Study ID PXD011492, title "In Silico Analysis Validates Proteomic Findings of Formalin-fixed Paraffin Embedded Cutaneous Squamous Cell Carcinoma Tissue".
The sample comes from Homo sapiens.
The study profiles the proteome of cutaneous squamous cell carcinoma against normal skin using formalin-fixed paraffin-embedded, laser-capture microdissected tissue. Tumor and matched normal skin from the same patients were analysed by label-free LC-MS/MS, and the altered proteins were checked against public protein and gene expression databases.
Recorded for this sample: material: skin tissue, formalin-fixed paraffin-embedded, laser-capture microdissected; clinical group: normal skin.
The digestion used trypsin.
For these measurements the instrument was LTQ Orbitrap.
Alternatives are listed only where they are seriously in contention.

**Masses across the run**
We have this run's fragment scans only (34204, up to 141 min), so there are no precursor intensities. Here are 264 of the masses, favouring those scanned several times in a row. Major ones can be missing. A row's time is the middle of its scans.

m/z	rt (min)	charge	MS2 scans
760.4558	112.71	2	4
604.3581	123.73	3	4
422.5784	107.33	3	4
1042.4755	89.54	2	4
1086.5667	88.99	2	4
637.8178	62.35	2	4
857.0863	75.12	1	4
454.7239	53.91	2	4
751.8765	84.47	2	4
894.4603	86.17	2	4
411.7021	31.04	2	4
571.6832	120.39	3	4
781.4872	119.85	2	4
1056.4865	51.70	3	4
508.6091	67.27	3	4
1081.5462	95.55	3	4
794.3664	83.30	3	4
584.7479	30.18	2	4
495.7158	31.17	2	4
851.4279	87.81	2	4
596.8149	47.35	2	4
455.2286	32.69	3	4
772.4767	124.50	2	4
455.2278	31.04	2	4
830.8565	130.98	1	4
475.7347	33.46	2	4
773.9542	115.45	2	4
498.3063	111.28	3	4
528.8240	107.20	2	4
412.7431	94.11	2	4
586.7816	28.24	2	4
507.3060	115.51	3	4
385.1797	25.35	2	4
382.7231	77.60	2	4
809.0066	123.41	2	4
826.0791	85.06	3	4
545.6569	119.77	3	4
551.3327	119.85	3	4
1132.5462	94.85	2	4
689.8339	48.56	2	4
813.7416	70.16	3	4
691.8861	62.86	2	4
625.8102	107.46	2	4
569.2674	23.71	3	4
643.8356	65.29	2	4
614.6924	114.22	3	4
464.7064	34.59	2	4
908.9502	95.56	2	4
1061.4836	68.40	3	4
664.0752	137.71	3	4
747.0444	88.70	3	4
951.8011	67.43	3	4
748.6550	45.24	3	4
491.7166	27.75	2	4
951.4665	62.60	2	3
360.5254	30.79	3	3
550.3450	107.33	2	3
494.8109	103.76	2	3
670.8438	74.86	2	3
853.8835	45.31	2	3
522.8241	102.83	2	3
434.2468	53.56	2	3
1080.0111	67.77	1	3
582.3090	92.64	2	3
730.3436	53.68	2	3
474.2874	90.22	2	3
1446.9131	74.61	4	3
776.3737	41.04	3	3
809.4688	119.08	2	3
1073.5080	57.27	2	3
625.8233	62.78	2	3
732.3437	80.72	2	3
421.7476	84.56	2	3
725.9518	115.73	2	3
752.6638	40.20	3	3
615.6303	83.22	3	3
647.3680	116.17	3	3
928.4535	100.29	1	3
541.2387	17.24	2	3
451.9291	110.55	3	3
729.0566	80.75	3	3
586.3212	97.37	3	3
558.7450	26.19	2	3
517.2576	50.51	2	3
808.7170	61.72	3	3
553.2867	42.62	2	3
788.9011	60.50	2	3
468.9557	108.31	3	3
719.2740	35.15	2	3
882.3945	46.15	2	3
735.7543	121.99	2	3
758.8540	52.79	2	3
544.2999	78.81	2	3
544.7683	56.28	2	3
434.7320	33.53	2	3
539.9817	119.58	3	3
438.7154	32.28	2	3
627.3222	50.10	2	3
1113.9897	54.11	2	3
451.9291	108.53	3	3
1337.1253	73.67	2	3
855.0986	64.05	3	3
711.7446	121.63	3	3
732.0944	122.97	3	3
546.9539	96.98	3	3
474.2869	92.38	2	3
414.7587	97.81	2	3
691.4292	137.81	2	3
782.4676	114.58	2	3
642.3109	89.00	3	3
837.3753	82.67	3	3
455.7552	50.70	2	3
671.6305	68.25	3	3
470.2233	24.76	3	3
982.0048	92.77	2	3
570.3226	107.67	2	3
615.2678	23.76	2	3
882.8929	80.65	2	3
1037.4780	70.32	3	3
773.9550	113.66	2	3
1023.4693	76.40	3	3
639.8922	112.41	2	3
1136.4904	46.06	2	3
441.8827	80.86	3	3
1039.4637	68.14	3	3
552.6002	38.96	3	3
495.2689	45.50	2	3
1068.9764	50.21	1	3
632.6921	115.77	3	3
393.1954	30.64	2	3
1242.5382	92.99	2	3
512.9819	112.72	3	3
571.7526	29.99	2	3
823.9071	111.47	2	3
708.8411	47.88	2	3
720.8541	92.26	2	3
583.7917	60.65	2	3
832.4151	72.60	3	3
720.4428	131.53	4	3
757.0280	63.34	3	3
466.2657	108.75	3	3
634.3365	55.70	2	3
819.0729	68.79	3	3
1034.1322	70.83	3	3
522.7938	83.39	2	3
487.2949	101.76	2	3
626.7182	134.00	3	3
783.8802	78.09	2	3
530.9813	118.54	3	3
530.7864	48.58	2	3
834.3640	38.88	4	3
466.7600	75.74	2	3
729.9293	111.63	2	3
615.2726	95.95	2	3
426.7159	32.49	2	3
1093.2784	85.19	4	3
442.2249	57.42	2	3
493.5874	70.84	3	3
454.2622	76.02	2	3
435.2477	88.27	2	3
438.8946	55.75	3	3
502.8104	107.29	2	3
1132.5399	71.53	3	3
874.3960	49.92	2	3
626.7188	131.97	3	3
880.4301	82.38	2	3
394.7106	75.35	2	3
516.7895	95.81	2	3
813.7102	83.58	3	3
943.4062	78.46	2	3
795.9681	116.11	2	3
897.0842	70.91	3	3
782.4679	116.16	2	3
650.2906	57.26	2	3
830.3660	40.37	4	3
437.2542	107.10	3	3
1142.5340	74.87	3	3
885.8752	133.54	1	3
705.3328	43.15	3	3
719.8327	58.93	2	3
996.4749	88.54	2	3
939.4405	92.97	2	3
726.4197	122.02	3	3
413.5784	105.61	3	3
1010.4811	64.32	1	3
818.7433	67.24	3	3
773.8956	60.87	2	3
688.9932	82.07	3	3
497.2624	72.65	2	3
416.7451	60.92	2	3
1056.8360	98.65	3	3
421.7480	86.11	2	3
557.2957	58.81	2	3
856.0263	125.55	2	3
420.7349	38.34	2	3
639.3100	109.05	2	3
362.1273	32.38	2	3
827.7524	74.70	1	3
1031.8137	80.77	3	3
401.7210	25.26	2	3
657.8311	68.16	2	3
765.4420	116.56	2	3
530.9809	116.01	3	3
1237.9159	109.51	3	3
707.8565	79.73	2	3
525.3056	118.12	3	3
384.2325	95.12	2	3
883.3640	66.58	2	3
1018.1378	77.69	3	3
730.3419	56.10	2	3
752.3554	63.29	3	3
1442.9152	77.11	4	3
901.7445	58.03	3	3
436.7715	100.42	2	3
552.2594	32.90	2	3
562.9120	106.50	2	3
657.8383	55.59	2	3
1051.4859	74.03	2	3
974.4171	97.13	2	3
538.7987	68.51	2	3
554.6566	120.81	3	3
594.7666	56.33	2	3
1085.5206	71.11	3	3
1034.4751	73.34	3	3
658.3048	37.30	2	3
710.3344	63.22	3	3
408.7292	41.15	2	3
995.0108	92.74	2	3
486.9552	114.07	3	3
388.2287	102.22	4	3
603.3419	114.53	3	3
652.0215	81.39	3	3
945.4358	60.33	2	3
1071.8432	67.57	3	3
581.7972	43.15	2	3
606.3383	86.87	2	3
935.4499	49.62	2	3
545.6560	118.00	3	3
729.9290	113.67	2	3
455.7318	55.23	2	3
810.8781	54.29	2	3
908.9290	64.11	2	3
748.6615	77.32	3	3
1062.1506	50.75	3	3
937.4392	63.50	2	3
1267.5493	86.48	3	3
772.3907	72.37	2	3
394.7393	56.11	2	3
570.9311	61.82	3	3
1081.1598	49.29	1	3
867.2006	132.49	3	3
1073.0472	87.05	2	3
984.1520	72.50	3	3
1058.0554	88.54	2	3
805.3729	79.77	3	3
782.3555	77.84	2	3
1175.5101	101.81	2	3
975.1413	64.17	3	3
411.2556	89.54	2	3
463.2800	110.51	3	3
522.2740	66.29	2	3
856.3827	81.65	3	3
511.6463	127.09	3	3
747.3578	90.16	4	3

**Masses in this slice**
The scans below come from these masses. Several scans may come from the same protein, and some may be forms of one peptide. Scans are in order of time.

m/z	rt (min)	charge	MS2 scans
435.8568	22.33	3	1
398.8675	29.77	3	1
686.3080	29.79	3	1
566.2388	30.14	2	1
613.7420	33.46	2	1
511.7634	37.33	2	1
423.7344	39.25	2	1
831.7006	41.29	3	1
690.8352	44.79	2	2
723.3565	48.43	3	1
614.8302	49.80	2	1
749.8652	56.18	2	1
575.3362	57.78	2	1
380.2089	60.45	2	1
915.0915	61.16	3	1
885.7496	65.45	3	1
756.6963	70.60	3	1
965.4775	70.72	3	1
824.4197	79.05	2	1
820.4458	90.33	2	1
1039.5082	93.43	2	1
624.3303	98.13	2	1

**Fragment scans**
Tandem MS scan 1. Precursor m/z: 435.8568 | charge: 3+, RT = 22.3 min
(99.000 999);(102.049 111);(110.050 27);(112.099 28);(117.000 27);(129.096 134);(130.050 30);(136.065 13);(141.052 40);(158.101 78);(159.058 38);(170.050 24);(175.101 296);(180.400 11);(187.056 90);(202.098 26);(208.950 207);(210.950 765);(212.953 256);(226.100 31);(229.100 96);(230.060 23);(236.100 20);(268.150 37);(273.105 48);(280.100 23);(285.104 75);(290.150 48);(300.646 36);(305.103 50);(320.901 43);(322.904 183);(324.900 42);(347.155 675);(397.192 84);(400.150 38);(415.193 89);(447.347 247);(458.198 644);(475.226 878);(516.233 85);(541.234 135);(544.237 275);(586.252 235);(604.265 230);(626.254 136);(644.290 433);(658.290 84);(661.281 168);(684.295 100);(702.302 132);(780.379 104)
Assignments:
ion	m/z
y2	290.150
y4	475.226
y5	604.265
y6	661.281
b4	415.193
b5	544.237
b7	702.302
y4-NH3	458.198
y5-H2O	586.252
b7-H2O	684.295
Proposed peptide: [+57.0215]-GDKGETGEQGDR - 0.70 or other - 0.30
From: Collagen alpha-1(I) chain (COL1A1, P02452), if the peptide is right

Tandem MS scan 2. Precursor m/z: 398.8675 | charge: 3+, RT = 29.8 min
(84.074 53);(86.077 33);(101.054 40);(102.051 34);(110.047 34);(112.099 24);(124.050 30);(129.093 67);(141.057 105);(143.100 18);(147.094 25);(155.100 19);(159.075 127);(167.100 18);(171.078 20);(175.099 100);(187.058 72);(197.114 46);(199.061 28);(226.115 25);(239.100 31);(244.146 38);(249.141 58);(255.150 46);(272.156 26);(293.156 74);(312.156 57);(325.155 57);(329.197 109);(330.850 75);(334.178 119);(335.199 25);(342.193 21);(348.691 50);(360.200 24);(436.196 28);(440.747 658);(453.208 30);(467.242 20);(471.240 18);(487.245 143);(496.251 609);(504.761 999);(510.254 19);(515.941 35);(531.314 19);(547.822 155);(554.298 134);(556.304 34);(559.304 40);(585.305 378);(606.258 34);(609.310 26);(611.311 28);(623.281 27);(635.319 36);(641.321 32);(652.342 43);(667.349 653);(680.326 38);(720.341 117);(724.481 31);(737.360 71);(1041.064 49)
Assignments:
ion	m/z
y3	329.197
y5²⁺	249.141
y6	554.298
y7	667.349
y7²⁺	334.178
y9²⁺	440.747
y10²⁺	504.761
y2-NH3	255.150
y10-NH3²⁺	496.251
b6-H2O	623.281
b10-H2O²⁺	453.208
a2	159.075
Proposed peptide: GEQGRP[+15.9949]GPAGPR - 0.90
From: Collagen alpha-1(VII) chain (COL7A1, Q02388)

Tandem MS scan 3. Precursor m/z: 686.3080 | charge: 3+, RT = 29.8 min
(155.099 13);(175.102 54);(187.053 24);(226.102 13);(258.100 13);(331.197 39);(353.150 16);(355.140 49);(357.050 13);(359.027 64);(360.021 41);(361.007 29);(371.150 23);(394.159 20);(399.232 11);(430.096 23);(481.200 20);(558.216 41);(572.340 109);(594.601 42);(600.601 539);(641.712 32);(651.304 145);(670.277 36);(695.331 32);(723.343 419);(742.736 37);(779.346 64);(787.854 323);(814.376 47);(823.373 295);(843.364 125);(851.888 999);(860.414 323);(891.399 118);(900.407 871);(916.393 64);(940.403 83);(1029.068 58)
Assignments:
ion	m/z
y9	860.414
y13²⁺	651.304
y15²⁺	723.343
y16²⁺	787.854
y17²⁺	823.373
y18²⁺	851.888
y19²⁺	900.407
y16-NH3²⁺	779.346
y17-H2O²⁺	814.376
y18-NH3²⁺	843.364
y19-H2O²⁺	891.399
Proposed peptide: EGAPGAEGSP[+15.9949]GRDGSP[+15.9949]GAKGDR - 0.35 or other - 0.65
From: Collagen alpha-1(I) chain (COL1A1, P02452), if the peptide is right

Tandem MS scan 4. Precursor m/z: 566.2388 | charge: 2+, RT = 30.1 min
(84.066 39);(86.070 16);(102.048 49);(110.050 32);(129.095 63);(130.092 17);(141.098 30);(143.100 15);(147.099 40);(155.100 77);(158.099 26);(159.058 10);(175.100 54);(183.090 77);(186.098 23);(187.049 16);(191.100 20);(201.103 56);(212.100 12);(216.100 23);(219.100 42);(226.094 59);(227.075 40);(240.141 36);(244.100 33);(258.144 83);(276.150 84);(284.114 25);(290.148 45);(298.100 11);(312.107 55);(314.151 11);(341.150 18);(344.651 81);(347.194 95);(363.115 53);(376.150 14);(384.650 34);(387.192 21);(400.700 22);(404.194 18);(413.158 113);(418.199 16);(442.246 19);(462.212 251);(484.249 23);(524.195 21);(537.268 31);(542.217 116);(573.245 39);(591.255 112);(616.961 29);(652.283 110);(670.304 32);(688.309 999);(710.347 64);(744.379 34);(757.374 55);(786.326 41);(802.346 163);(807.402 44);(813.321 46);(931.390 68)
Assignments:
ion	m/z
y2	276.150
y4	462.212
y5	591.255
y6	688.309
y6²⁺	344.651
y7	802.346
y8	931.390
y2-H2O	258.144
y5-H2O	573.245
y6-H2O	670.304
b5-NH3	524.195
internal NP	212.100
internal PEGE	413.158
Proposed peptide: EAENPEGEEK - 0.99
From: Hepatoma-derived growth factor (HDGF, P51858)

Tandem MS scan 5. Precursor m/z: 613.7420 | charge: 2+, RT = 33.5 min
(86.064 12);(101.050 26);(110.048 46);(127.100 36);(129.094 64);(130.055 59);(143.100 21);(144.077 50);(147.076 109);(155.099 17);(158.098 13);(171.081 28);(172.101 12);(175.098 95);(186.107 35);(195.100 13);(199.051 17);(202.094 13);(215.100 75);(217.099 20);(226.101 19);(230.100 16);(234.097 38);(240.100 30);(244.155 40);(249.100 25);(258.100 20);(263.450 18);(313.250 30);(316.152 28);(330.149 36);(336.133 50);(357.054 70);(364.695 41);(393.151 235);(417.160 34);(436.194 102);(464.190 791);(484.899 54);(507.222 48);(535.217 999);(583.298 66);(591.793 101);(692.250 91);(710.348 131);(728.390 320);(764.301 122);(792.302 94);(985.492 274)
Assignments:
ion	m/z
y1	147.076
b3	336.133
b4	393.151
b5	464.190
b6	535.217
b8	792.302
a5	436.194
Proposed peptide: [-17.0265]-QSHGAAPC[+57.0215]SGGSQ - 0.99
From: Protein S100-A7 (S100A7, P31151) (or a close relative)

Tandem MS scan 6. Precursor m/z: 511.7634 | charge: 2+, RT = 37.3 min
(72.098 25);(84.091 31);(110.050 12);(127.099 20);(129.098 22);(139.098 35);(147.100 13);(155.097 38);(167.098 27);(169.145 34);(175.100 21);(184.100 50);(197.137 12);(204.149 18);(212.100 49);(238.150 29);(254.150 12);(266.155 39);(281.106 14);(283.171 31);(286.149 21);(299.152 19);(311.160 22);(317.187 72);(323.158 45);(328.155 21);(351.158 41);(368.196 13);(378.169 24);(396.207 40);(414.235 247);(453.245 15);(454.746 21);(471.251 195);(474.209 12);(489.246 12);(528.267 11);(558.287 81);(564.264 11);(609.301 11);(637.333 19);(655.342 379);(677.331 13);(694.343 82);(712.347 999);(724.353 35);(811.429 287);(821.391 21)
Assignments: none
Proposed peptide: no confident match

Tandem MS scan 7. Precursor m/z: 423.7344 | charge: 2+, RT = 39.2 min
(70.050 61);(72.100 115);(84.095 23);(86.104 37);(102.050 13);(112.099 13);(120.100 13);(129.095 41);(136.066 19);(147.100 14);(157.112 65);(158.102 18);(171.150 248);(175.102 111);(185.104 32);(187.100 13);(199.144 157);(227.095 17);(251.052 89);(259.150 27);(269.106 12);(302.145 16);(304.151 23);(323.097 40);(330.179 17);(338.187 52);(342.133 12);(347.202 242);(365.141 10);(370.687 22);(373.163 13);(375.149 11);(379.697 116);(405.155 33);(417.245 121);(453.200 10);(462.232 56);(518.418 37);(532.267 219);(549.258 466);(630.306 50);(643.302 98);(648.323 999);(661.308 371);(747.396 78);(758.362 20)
Assignments:
ion	m/z
y3	347.202
y4	462.232
y5	549.258
y6	648.323
y7	747.396
b2	199.144
y3-NH3	330.179
y6-H2O	630.306
a2	171.150
internal SDAT	375.149
Proposed peptide: VVVSDATR - 0.99
From: Collagen alpha-1(VII) chain (COL7A1, Q02388)
Probable second peptide in the scan: SPEDLER [z=2] - y3 417.245, y4 532.267, y5 661.308, y6 758.362

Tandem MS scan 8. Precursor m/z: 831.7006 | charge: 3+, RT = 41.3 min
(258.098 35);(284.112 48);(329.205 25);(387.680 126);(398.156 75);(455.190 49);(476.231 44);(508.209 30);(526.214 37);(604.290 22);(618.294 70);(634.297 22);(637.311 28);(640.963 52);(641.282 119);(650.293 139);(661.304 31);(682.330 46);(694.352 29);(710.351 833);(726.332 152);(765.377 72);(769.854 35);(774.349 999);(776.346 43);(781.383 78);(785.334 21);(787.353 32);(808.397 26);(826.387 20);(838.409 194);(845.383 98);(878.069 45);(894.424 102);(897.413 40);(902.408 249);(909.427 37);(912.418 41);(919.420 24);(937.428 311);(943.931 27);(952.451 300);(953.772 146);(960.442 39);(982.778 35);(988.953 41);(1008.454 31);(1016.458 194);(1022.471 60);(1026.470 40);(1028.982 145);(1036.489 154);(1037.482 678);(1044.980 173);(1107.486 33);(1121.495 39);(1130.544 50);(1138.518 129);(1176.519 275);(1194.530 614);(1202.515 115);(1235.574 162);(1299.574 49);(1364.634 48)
Assignments:
ion	m/z
y4	476.231
y5	604.290
y6	661.304
y7	774.349
y7²⁺	387.680
y8	845.383
y9	902.408
y10	1016.458
y12	1202.515
y13	1299.574
y13²⁺	650.293
b7	526.214
b10	808.397
b11	937.428
b13	1107.486
b14	1194.530
y7-CH4SO	710.351
y9-CH4SO	838.409
y10-CH4SO	952.451
y12-CH4SO	1138.518
y13-CH4SO	1235.574
y13-H2O²⁺	641.282
b7-H2O	508.209
b11-H2O	919.420
b14-H2O	1176.519
b18-H2O²⁺	787.353
Proposed peptide: GDAGPAGPKGEP[+15.9949]GSPGENGAP[+15.9949]GQM[+15.9949]GPR - 0.30 or GDAGPAGPKGEP[+15.9949]GSPGENGAP[+15.9949]GQMGP[+15.9949]R - 0.10 or other - 0.60
Too few site-determining ions to place the modification firmly.
From: Collagen alpha-1(I) chain (COL1A1, P02452), if the peptide is right

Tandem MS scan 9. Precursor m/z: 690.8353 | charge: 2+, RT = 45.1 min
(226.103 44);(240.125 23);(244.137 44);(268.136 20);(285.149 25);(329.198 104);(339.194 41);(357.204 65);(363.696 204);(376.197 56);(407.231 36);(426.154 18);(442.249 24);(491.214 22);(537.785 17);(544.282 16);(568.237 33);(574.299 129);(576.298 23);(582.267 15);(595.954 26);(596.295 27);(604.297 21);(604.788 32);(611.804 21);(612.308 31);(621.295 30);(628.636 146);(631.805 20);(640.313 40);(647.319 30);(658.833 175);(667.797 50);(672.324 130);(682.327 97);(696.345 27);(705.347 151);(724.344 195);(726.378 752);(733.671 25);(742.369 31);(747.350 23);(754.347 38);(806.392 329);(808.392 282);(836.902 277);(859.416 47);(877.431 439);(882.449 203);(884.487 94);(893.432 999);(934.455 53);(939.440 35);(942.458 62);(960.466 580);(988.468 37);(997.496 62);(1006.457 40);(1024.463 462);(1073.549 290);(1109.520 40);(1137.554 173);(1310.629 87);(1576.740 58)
Assignments:
ion	m/z
y3	376.197
y4	491.214
y5	604.297
y6	705.347
y7	806.392
y8	877.431
y9	1024.463
y10	1137.554
b3	357.204
y2-H2O	244.137
y8-H2O	859.416
y9-CH4SO	960.466
y9-H2O	1006.457
y10-CH4SO	1073.549
b3-H2O	339.194
b9-NH3	988.468
prec-NH3²⁺	682.327
Proposed peptide: DKIM[+15.9949]ATTIDNSR - 0.99
From: Keratin, type I cytoskeletal 15 (KRT15, P19012) (or a close relative)

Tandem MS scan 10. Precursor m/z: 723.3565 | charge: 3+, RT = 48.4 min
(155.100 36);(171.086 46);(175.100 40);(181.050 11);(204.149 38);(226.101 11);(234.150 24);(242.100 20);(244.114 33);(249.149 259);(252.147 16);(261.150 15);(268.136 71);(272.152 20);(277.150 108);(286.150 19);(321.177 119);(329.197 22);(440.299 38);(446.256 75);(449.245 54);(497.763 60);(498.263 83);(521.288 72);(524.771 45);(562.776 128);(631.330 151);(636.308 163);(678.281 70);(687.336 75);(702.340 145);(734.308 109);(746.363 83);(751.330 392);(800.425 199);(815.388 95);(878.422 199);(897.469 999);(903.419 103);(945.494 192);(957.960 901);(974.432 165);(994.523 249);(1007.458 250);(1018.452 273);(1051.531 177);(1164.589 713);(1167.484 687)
Assignments:
ion	m/z
y3	261.150
y9	800.425
y10	897.469
y10²⁺	449.245
y11	994.523
y11²⁺	497.763
y12	1051.531
y13	1164.589
y14²⁺	631.330
y22²⁺	957.960
y19-H2O²⁺	815.388
Proposed peptide: VGPP[+15.9949]GPSGNAGPP[+15.9949]GPPGPAGKEGGK - 0.35 or other - 0.65
From: Collagen alpha-1(I) chain (COL1A1, P02452), if the peptide is right

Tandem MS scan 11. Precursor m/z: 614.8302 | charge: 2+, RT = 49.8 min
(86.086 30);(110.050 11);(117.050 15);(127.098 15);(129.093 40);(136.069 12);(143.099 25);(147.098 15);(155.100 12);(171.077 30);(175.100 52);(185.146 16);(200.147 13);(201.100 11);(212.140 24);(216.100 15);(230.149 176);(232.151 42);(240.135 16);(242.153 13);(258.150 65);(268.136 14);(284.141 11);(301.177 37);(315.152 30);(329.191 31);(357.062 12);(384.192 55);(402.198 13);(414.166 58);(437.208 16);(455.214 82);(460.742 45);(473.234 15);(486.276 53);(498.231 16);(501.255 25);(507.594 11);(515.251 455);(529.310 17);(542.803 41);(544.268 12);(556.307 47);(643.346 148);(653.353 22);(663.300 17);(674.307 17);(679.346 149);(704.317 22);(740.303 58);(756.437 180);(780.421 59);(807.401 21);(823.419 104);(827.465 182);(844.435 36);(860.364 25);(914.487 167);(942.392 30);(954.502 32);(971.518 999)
Assignments:
ion	m/z
y5	515.251
y6	643.346
y7	756.437
y8	827.465
y9	914.487
y10	971.518
y10²⁺	486.276
y11²⁺	542.803
b2	258.150
b4	402.198
b5	473.234
y5-NH3	498.231
y10-NH3	954.502
b2-H2O	240.135
b4-H2O	384.192
b5-H2O	455.214
a2	230.149
Proposed peptide: [+57.0215]-SLGSALKPGEGR - 0.85 or other - 0.15
From: Tripartite motif-containing protein 29 (TRIM29, Q14134)

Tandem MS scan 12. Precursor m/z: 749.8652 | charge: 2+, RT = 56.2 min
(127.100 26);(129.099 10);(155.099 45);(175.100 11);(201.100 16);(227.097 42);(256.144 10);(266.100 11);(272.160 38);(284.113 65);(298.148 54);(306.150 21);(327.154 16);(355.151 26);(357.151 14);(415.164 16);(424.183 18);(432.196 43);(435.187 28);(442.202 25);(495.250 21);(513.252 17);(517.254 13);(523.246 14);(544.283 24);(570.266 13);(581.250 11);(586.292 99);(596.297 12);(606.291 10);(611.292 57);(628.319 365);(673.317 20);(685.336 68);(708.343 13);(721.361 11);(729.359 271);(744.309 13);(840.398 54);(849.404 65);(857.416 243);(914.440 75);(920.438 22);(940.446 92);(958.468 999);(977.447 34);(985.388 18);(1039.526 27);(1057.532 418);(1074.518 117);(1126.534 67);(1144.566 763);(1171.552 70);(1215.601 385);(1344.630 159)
Assignments:
ion	m/z
y3	432.196
y5	628.319
y6	729.359
y7	857.416
y8	958.468
y9	1057.532
y10	1144.566
y11	1215.601
y12	1344.630
y13²⁺	721.361
b4	355.151
y3-NH3	415.164
y4-H2O	513.252
y5-NH3	611.292
y7-NH3	840.398
y8-H2O	940.446
y9-H2O	1039.526
y10-H2O	1126.534
b5-H2O	424.183
b6-H2O	523.246
Proposed peptide: GPEASVTQTPVC[+57.0215]PR - 0.99
From: Collagen alpha-1(VII) chain (COL7A1, Q02388)

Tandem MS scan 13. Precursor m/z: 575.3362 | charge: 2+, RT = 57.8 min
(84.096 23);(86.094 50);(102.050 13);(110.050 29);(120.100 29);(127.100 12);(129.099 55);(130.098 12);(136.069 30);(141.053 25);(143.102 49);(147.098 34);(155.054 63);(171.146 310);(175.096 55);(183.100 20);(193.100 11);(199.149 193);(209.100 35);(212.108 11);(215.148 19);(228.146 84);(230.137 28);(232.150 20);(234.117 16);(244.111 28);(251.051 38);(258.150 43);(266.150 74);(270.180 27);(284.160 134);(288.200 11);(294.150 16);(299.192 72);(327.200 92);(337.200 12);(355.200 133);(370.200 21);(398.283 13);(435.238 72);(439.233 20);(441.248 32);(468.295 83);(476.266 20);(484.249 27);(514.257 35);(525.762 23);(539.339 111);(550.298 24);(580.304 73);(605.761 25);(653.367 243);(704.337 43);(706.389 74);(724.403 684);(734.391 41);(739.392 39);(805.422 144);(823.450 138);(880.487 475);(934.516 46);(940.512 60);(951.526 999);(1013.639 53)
Assignments:
ion	m/z
y3	355.200
y4	468.295
y5	539.339
y6	653.367
y7	724.403
y9	880.487
y10	951.526
y10²⁺	476.266
b3	270.180
b4	327.200
y10-NH3	934.516
a2	171.146
internal AH	209.100
L/I immonium	86.094
Proposed peptide: VVAGVANALAHK - 0.99
From: Hemoglobin subunit beta (HBB, P68871) (or a close relative)

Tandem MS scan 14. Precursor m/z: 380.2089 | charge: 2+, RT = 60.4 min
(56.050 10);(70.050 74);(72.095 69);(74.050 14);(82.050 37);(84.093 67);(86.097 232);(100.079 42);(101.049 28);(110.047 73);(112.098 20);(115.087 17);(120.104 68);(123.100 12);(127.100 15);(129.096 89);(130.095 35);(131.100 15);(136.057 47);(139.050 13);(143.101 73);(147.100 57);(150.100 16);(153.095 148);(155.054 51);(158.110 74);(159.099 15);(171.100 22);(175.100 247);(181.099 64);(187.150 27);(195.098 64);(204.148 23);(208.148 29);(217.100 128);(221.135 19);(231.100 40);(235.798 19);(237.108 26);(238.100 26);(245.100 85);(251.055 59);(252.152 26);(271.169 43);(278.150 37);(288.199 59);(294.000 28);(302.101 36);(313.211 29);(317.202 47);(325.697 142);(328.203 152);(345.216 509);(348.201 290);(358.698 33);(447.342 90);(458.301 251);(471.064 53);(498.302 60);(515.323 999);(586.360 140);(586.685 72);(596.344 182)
Assignments:
ion	m/z
y4	458.301
y5	515.323
y6	586.360
b2	245.100
y5-NH3	498.302
a2	217.100
L/I immonium	86.097
Proposed peptide: [+42.0106]-MAGALVR - 0.70 or other - 0.30
From: Mitochondrial pyruvate carrier 1 (MPC1, Q9Y5U8), if the peptide is right

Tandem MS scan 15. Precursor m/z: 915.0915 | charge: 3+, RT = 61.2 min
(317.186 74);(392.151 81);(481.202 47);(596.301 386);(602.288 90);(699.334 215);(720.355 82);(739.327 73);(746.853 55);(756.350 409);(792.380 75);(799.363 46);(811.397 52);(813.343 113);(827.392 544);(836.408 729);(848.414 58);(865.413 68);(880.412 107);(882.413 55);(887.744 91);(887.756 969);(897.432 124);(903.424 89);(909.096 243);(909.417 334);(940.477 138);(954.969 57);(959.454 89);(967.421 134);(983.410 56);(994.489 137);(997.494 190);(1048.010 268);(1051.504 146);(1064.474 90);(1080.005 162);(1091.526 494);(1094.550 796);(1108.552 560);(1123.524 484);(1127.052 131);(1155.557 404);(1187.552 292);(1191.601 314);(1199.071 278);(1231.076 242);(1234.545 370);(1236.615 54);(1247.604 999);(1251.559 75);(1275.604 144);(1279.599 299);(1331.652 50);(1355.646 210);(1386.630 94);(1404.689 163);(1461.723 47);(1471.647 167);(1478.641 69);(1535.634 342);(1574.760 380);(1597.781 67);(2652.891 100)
Assignments:
ion	m/z
y6	602.288
y7	699.334
y8	756.350
y9	827.392
y10	940.477
y11	997.494
y12	1094.550
y13	1191.601
y13²⁺	596.301
y16²⁺	746.853
y19²⁺	880.412
y22²⁺	1051.504
y23²⁺	1080.005
y24²⁺	1123.524
y26²⁺	1187.552
y27²⁺	1231.076
y28²⁺	1279.599
b14	1251.559
y8-NH3	739.327
y15-CH4SO	1331.652
y19-CH4SO²⁺	848.414
y23-CH4SO²⁺	1048.010
y24-CH4SO²⁺	1091.526
y26-CH4SO²⁺	1155.557
y27-CH4SO²⁺	1199.071
b6-NH3	481.202
b11-NH3	967.421
b12-NH3	1064.474
b14-NH3	1234.545
b16-NH3	1478.641
b17-NH3	1535.634
prec-H2O³⁺	909.096
prec-NH3³⁺	909.417
Proposed peptide: QGPSGASGERGPP[+15.9949]GPM[+15.9949]GPPGLAGPPGESGR - 0.45 or QGPSGASGERGPP[+15.9949]GP[+15.9949]MGPPGLAGPPGESGR - 0.30 or other - 0.25
Too few site-determining ions to place the modification firmly.
From: Collagen alpha-1(I) chain (COL1A1, P02452), if the peptide is right

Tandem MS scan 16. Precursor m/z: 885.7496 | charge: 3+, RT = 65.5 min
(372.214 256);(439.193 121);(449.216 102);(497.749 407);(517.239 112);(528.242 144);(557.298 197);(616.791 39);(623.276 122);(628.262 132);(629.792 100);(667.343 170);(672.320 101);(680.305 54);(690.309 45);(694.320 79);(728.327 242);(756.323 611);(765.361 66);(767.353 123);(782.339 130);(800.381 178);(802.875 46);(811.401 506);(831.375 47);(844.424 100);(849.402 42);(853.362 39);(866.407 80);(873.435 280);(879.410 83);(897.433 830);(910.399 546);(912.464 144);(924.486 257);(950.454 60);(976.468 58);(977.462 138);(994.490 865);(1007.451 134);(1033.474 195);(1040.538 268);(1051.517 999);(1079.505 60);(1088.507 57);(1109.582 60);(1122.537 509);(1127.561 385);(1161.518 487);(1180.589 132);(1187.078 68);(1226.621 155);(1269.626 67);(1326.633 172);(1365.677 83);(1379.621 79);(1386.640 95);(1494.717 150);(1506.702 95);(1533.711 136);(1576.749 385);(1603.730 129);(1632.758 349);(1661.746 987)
Assignments:
ion	m/z
y6	557.298
y7	672.320
y9	800.381
y10	897.433
y10²⁺	449.216
y11	994.490
y11²⁺	497.749
y12	1051.517
y13	1122.537
y14	1269.626
y15	1326.633
y17	1494.717
y20²⁺	873.435
y22²⁺	950.454
b8	756.323
b9	853.362
b10	910.399
b11	1007.451
b13	1161.518
b14²⁺	629.792
b16	1386.640
b17	1533.711
b17²⁺	767.353
b18²⁺	802.875
b19	1661.746
b19²⁺	831.375
y10-H2O	879.410
y11-H2O	976.468
y11-NH3	977.462
a8	728.327
internal P[+15.9949]GDRGE	628.262
Proposed peptide: GAP[+15.9949]GDRGEPGPPGPAGFAGPPGADGQPGAK - 0.35 or other - 0.65
From: Collagen alpha-1(I) chain (COL1A1, P02452), if the peptide is right

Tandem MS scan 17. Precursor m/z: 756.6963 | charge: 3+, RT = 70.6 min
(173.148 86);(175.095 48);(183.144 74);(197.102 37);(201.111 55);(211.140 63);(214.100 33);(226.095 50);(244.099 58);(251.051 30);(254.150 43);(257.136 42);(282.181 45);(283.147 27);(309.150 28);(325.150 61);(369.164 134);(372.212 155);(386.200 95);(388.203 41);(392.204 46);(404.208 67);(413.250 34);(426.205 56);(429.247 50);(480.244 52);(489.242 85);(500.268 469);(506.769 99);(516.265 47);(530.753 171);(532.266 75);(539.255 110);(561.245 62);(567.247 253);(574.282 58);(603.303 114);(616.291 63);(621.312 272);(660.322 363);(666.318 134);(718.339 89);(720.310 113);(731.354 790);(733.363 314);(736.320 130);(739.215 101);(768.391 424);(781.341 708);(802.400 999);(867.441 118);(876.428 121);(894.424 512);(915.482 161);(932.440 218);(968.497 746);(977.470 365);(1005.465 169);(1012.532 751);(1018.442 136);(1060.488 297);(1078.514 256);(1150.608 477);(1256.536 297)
Assignments:
ion	m/z
y3	404.208
y4	532.266
y5	603.303
y6	660.322
y7	731.354
y8	802.400
y9	915.482
y10	1012.532
y10²⁺	506.769
y18²⁺	977.470
b5	567.247
b6	666.318
b7	781.341
b8	894.424
b11	1256.536
y3-H2O	386.200
b10-H2O	1078.514
a5	539.255
internal PL	211.140
internal PLA	282.181
Proposed peptide: [+57.0215]-VTGDHVDLTTC[+57.0215]PLAAGAQQEK - 0.40 or VTGDH[+57.0215]VDLTTC[+57.0215]PLAAGAQQEK - 0.30 or other - 0.30
Too few site-determining ions to place the modification firmly.
From: Cystatin-M (CST6, Q15828), if the peptide is right

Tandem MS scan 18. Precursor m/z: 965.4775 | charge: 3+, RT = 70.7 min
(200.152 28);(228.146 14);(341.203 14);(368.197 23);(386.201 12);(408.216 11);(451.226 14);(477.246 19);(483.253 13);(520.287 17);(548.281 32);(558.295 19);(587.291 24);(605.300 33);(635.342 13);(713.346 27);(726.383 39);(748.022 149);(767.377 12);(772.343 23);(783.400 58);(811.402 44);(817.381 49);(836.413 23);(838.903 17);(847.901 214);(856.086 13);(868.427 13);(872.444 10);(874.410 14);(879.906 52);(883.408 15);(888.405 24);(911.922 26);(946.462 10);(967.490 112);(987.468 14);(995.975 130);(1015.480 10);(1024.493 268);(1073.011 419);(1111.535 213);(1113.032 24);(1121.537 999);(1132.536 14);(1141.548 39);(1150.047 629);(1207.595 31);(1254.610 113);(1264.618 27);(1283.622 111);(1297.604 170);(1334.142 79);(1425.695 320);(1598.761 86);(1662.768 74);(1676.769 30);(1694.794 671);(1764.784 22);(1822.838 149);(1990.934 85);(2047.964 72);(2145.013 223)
Assignments: none
Proposed peptide: no reliable match

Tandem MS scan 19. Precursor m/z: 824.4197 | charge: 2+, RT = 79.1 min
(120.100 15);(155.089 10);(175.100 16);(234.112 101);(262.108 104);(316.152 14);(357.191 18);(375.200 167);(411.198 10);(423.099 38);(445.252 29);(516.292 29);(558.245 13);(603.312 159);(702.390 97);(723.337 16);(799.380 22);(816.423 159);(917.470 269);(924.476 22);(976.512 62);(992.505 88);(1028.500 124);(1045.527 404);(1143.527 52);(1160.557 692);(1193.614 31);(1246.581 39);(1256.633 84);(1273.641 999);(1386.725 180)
Assignments:
ion	m/z
y4	445.252
y5	516.292
y7	702.390
y8	816.423
y9	917.470
y11	1160.557
y12	1273.641
y13	1386.725
b3	375.200
b5	603.312
b9	1045.527
y11-NH3	1143.527
b3-H2O	357.191
b9-NH3	1028.500
b12-H2O	1256.633
Proposed peptide: NFILDQTNVSAAAQR - 0.99
From: Heterogeneous nuclear ribonucleoprotein U (HNRNPU, Q00839)

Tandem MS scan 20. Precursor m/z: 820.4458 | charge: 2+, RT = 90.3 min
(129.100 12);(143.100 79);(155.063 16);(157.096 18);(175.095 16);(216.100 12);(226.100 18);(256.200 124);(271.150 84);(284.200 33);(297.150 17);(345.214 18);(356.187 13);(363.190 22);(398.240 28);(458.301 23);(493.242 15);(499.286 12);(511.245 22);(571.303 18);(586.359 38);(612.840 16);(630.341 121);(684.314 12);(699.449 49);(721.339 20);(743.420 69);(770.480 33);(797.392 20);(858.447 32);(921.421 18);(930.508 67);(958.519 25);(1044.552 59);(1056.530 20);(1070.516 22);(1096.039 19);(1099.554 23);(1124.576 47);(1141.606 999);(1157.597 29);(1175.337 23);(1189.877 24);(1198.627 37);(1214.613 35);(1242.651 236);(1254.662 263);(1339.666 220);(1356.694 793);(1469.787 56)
Assignments:
ion	m/z
y4	458.301
y5	586.359
y6	699.449
y7	770.480
y8	930.508
y9	1044.552
y10	1141.606
y10²⁺	571.303
y11	1242.651
y12	1356.694
y13	1469.787
b2	284.200
b3	398.240
b4	499.286
y10-NH3	1124.576
y11-H2O²⁺	612.840
y12-NH3	1339.666
a2	256.200
Proposed peptide: [+57.0215]-ILNTPNC[+57.0215]ALQIVAR - 0.80 or other - 0.20
From: Stromal cell-derived factor 1 (CXCL12, P48061), if the peptide is right

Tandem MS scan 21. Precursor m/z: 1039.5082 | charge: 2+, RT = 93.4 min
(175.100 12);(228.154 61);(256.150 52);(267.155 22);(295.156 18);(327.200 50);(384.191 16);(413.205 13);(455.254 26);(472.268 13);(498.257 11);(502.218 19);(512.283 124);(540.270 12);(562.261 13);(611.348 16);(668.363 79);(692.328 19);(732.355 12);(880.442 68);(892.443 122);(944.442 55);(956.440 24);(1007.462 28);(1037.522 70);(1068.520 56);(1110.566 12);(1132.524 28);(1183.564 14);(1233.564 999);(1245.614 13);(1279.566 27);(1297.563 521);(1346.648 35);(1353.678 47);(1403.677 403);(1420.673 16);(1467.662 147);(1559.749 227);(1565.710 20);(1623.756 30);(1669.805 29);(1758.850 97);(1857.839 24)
Assignments:
ion	m/z
y8	956.440
y11	1297.563
y13	1467.662
y15	1623.756
b3	327.200
b4	455.254
b5	512.283
b6	611.348
b7	668.363
y6-CH4SO	692.328
y8-CH4SO	892.443
y11-CH4SO	1233.564
y11-H2O	1279.566
y12-CH4SO	1346.648
y13-CH4SO	1403.677
y15-CH4SO	1559.749
y17-CH4SO	1758.850
Proposed peptide: [+57.0215]-VVAQGVGIPEDSIFTM[+15.9949]ADR - 0.40 or other - 0.60
From: Protein AMBP (AMBP, P02760), if the peptide is right

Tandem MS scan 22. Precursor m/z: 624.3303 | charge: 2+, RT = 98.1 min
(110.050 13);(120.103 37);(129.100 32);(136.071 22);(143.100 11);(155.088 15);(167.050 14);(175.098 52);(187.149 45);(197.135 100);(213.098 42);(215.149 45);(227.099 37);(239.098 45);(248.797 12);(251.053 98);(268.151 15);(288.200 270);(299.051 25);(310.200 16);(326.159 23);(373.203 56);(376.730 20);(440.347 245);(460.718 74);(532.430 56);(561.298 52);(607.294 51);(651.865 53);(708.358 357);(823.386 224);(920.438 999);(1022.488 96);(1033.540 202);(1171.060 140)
Assignments:
ion	m/z
y2	288.200
y5	561.298
y6	708.358
y7	823.386
y8	920.438
y8²⁺	460.718
Proposed peptide: ITLPDFTGDLR - 0.99
From: Lipopolysaccharide-binding protein (LBP, P18428)

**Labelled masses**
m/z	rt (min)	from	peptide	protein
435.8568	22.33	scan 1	[+57.0215]-GDKGETGEQGDR (uncertain)	COL1A1, if the peptide is right
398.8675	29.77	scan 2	GEQGRP[+15.9949]GPAGPR	COL7A1
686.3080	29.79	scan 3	EGAPGAEGSP[+15.9949]GRDGSP[+15.9949]GAKGDR (only a guess)	COL1A1, if the peptide is right
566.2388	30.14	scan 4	EAENPEGEEK	HDGF
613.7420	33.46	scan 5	[-17.0265]-QSHGAAPC[+57.0215]SGGSQ	S100A7 (or a close relative)
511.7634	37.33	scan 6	unknown	-
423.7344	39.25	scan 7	VVVSDATR	COL7A1
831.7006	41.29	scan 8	GDAGPAGPKGEP[+15.9949]GSPGENGAP[+15.9949]GQM[+15.9949]GPR (only a guess)	COL1A1, if the peptide is right
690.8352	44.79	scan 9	DKIM[+15.9949]ATTIDNSR	KRT15 (or a close relative)
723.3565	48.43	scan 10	VGPP[+15.9949]GPSGNAGPP[+15.9949]GPPGPAGKEGGK (only a guess)	COL1A1, if the peptide is right
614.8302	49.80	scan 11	[+57.0215]-SLGSALKPGEGR	TRIM29
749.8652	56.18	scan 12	GPEASVTQTPVC[+57.0215]PR	COL7A1
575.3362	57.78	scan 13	VVAGVANALAHK	HBB (or a close relative)
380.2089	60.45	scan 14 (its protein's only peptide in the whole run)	[+42.0106]-MAGALVR (uncertain)	MPC1, if the peptide is right (rests on one peptide)
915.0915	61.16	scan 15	QGPSGASGERGPP[+15.9949]GPM[+15.9949]GPPGLAGPPGESGR (only a guess)	COL1A1, if the peptide is right
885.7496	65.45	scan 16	GAP[+15.9949]GDRGEPGPPGPAGFAGPPGADGQPGAK (only a guess)	COL1A1, if the peptide is right
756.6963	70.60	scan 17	[+57.0215]-VTGDHVDLTTC[+57.0215]PLAAGAQQEK (only a guess)	CST6, if the peptide is right
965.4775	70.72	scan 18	unknown	-
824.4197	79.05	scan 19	NFILDQTNVSAAAQR	HNRNPU
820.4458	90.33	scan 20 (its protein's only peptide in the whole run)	[+57.0215]-ILNTPNC[+57.0215]ALQIVAR (uncertain)	CXCL12, if the peptide is right (rests on one peptide)
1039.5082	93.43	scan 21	[+57.0215]-VVAQGVGIPEDSIFTM[+15.9949]ADR (only a guess)	AMBP, if the peptide is right
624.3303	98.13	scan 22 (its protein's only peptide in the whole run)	ITLPDFTGDLR	LBP (rests on one peptide)

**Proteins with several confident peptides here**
- Scans 2, 7 and 12: 3 peptides of Collagen alpha-1(VII) chain (COL7A1, Q02388). These scans cover residues 606-613, 1037-1050 and 2766-2777 of its 2944 residues.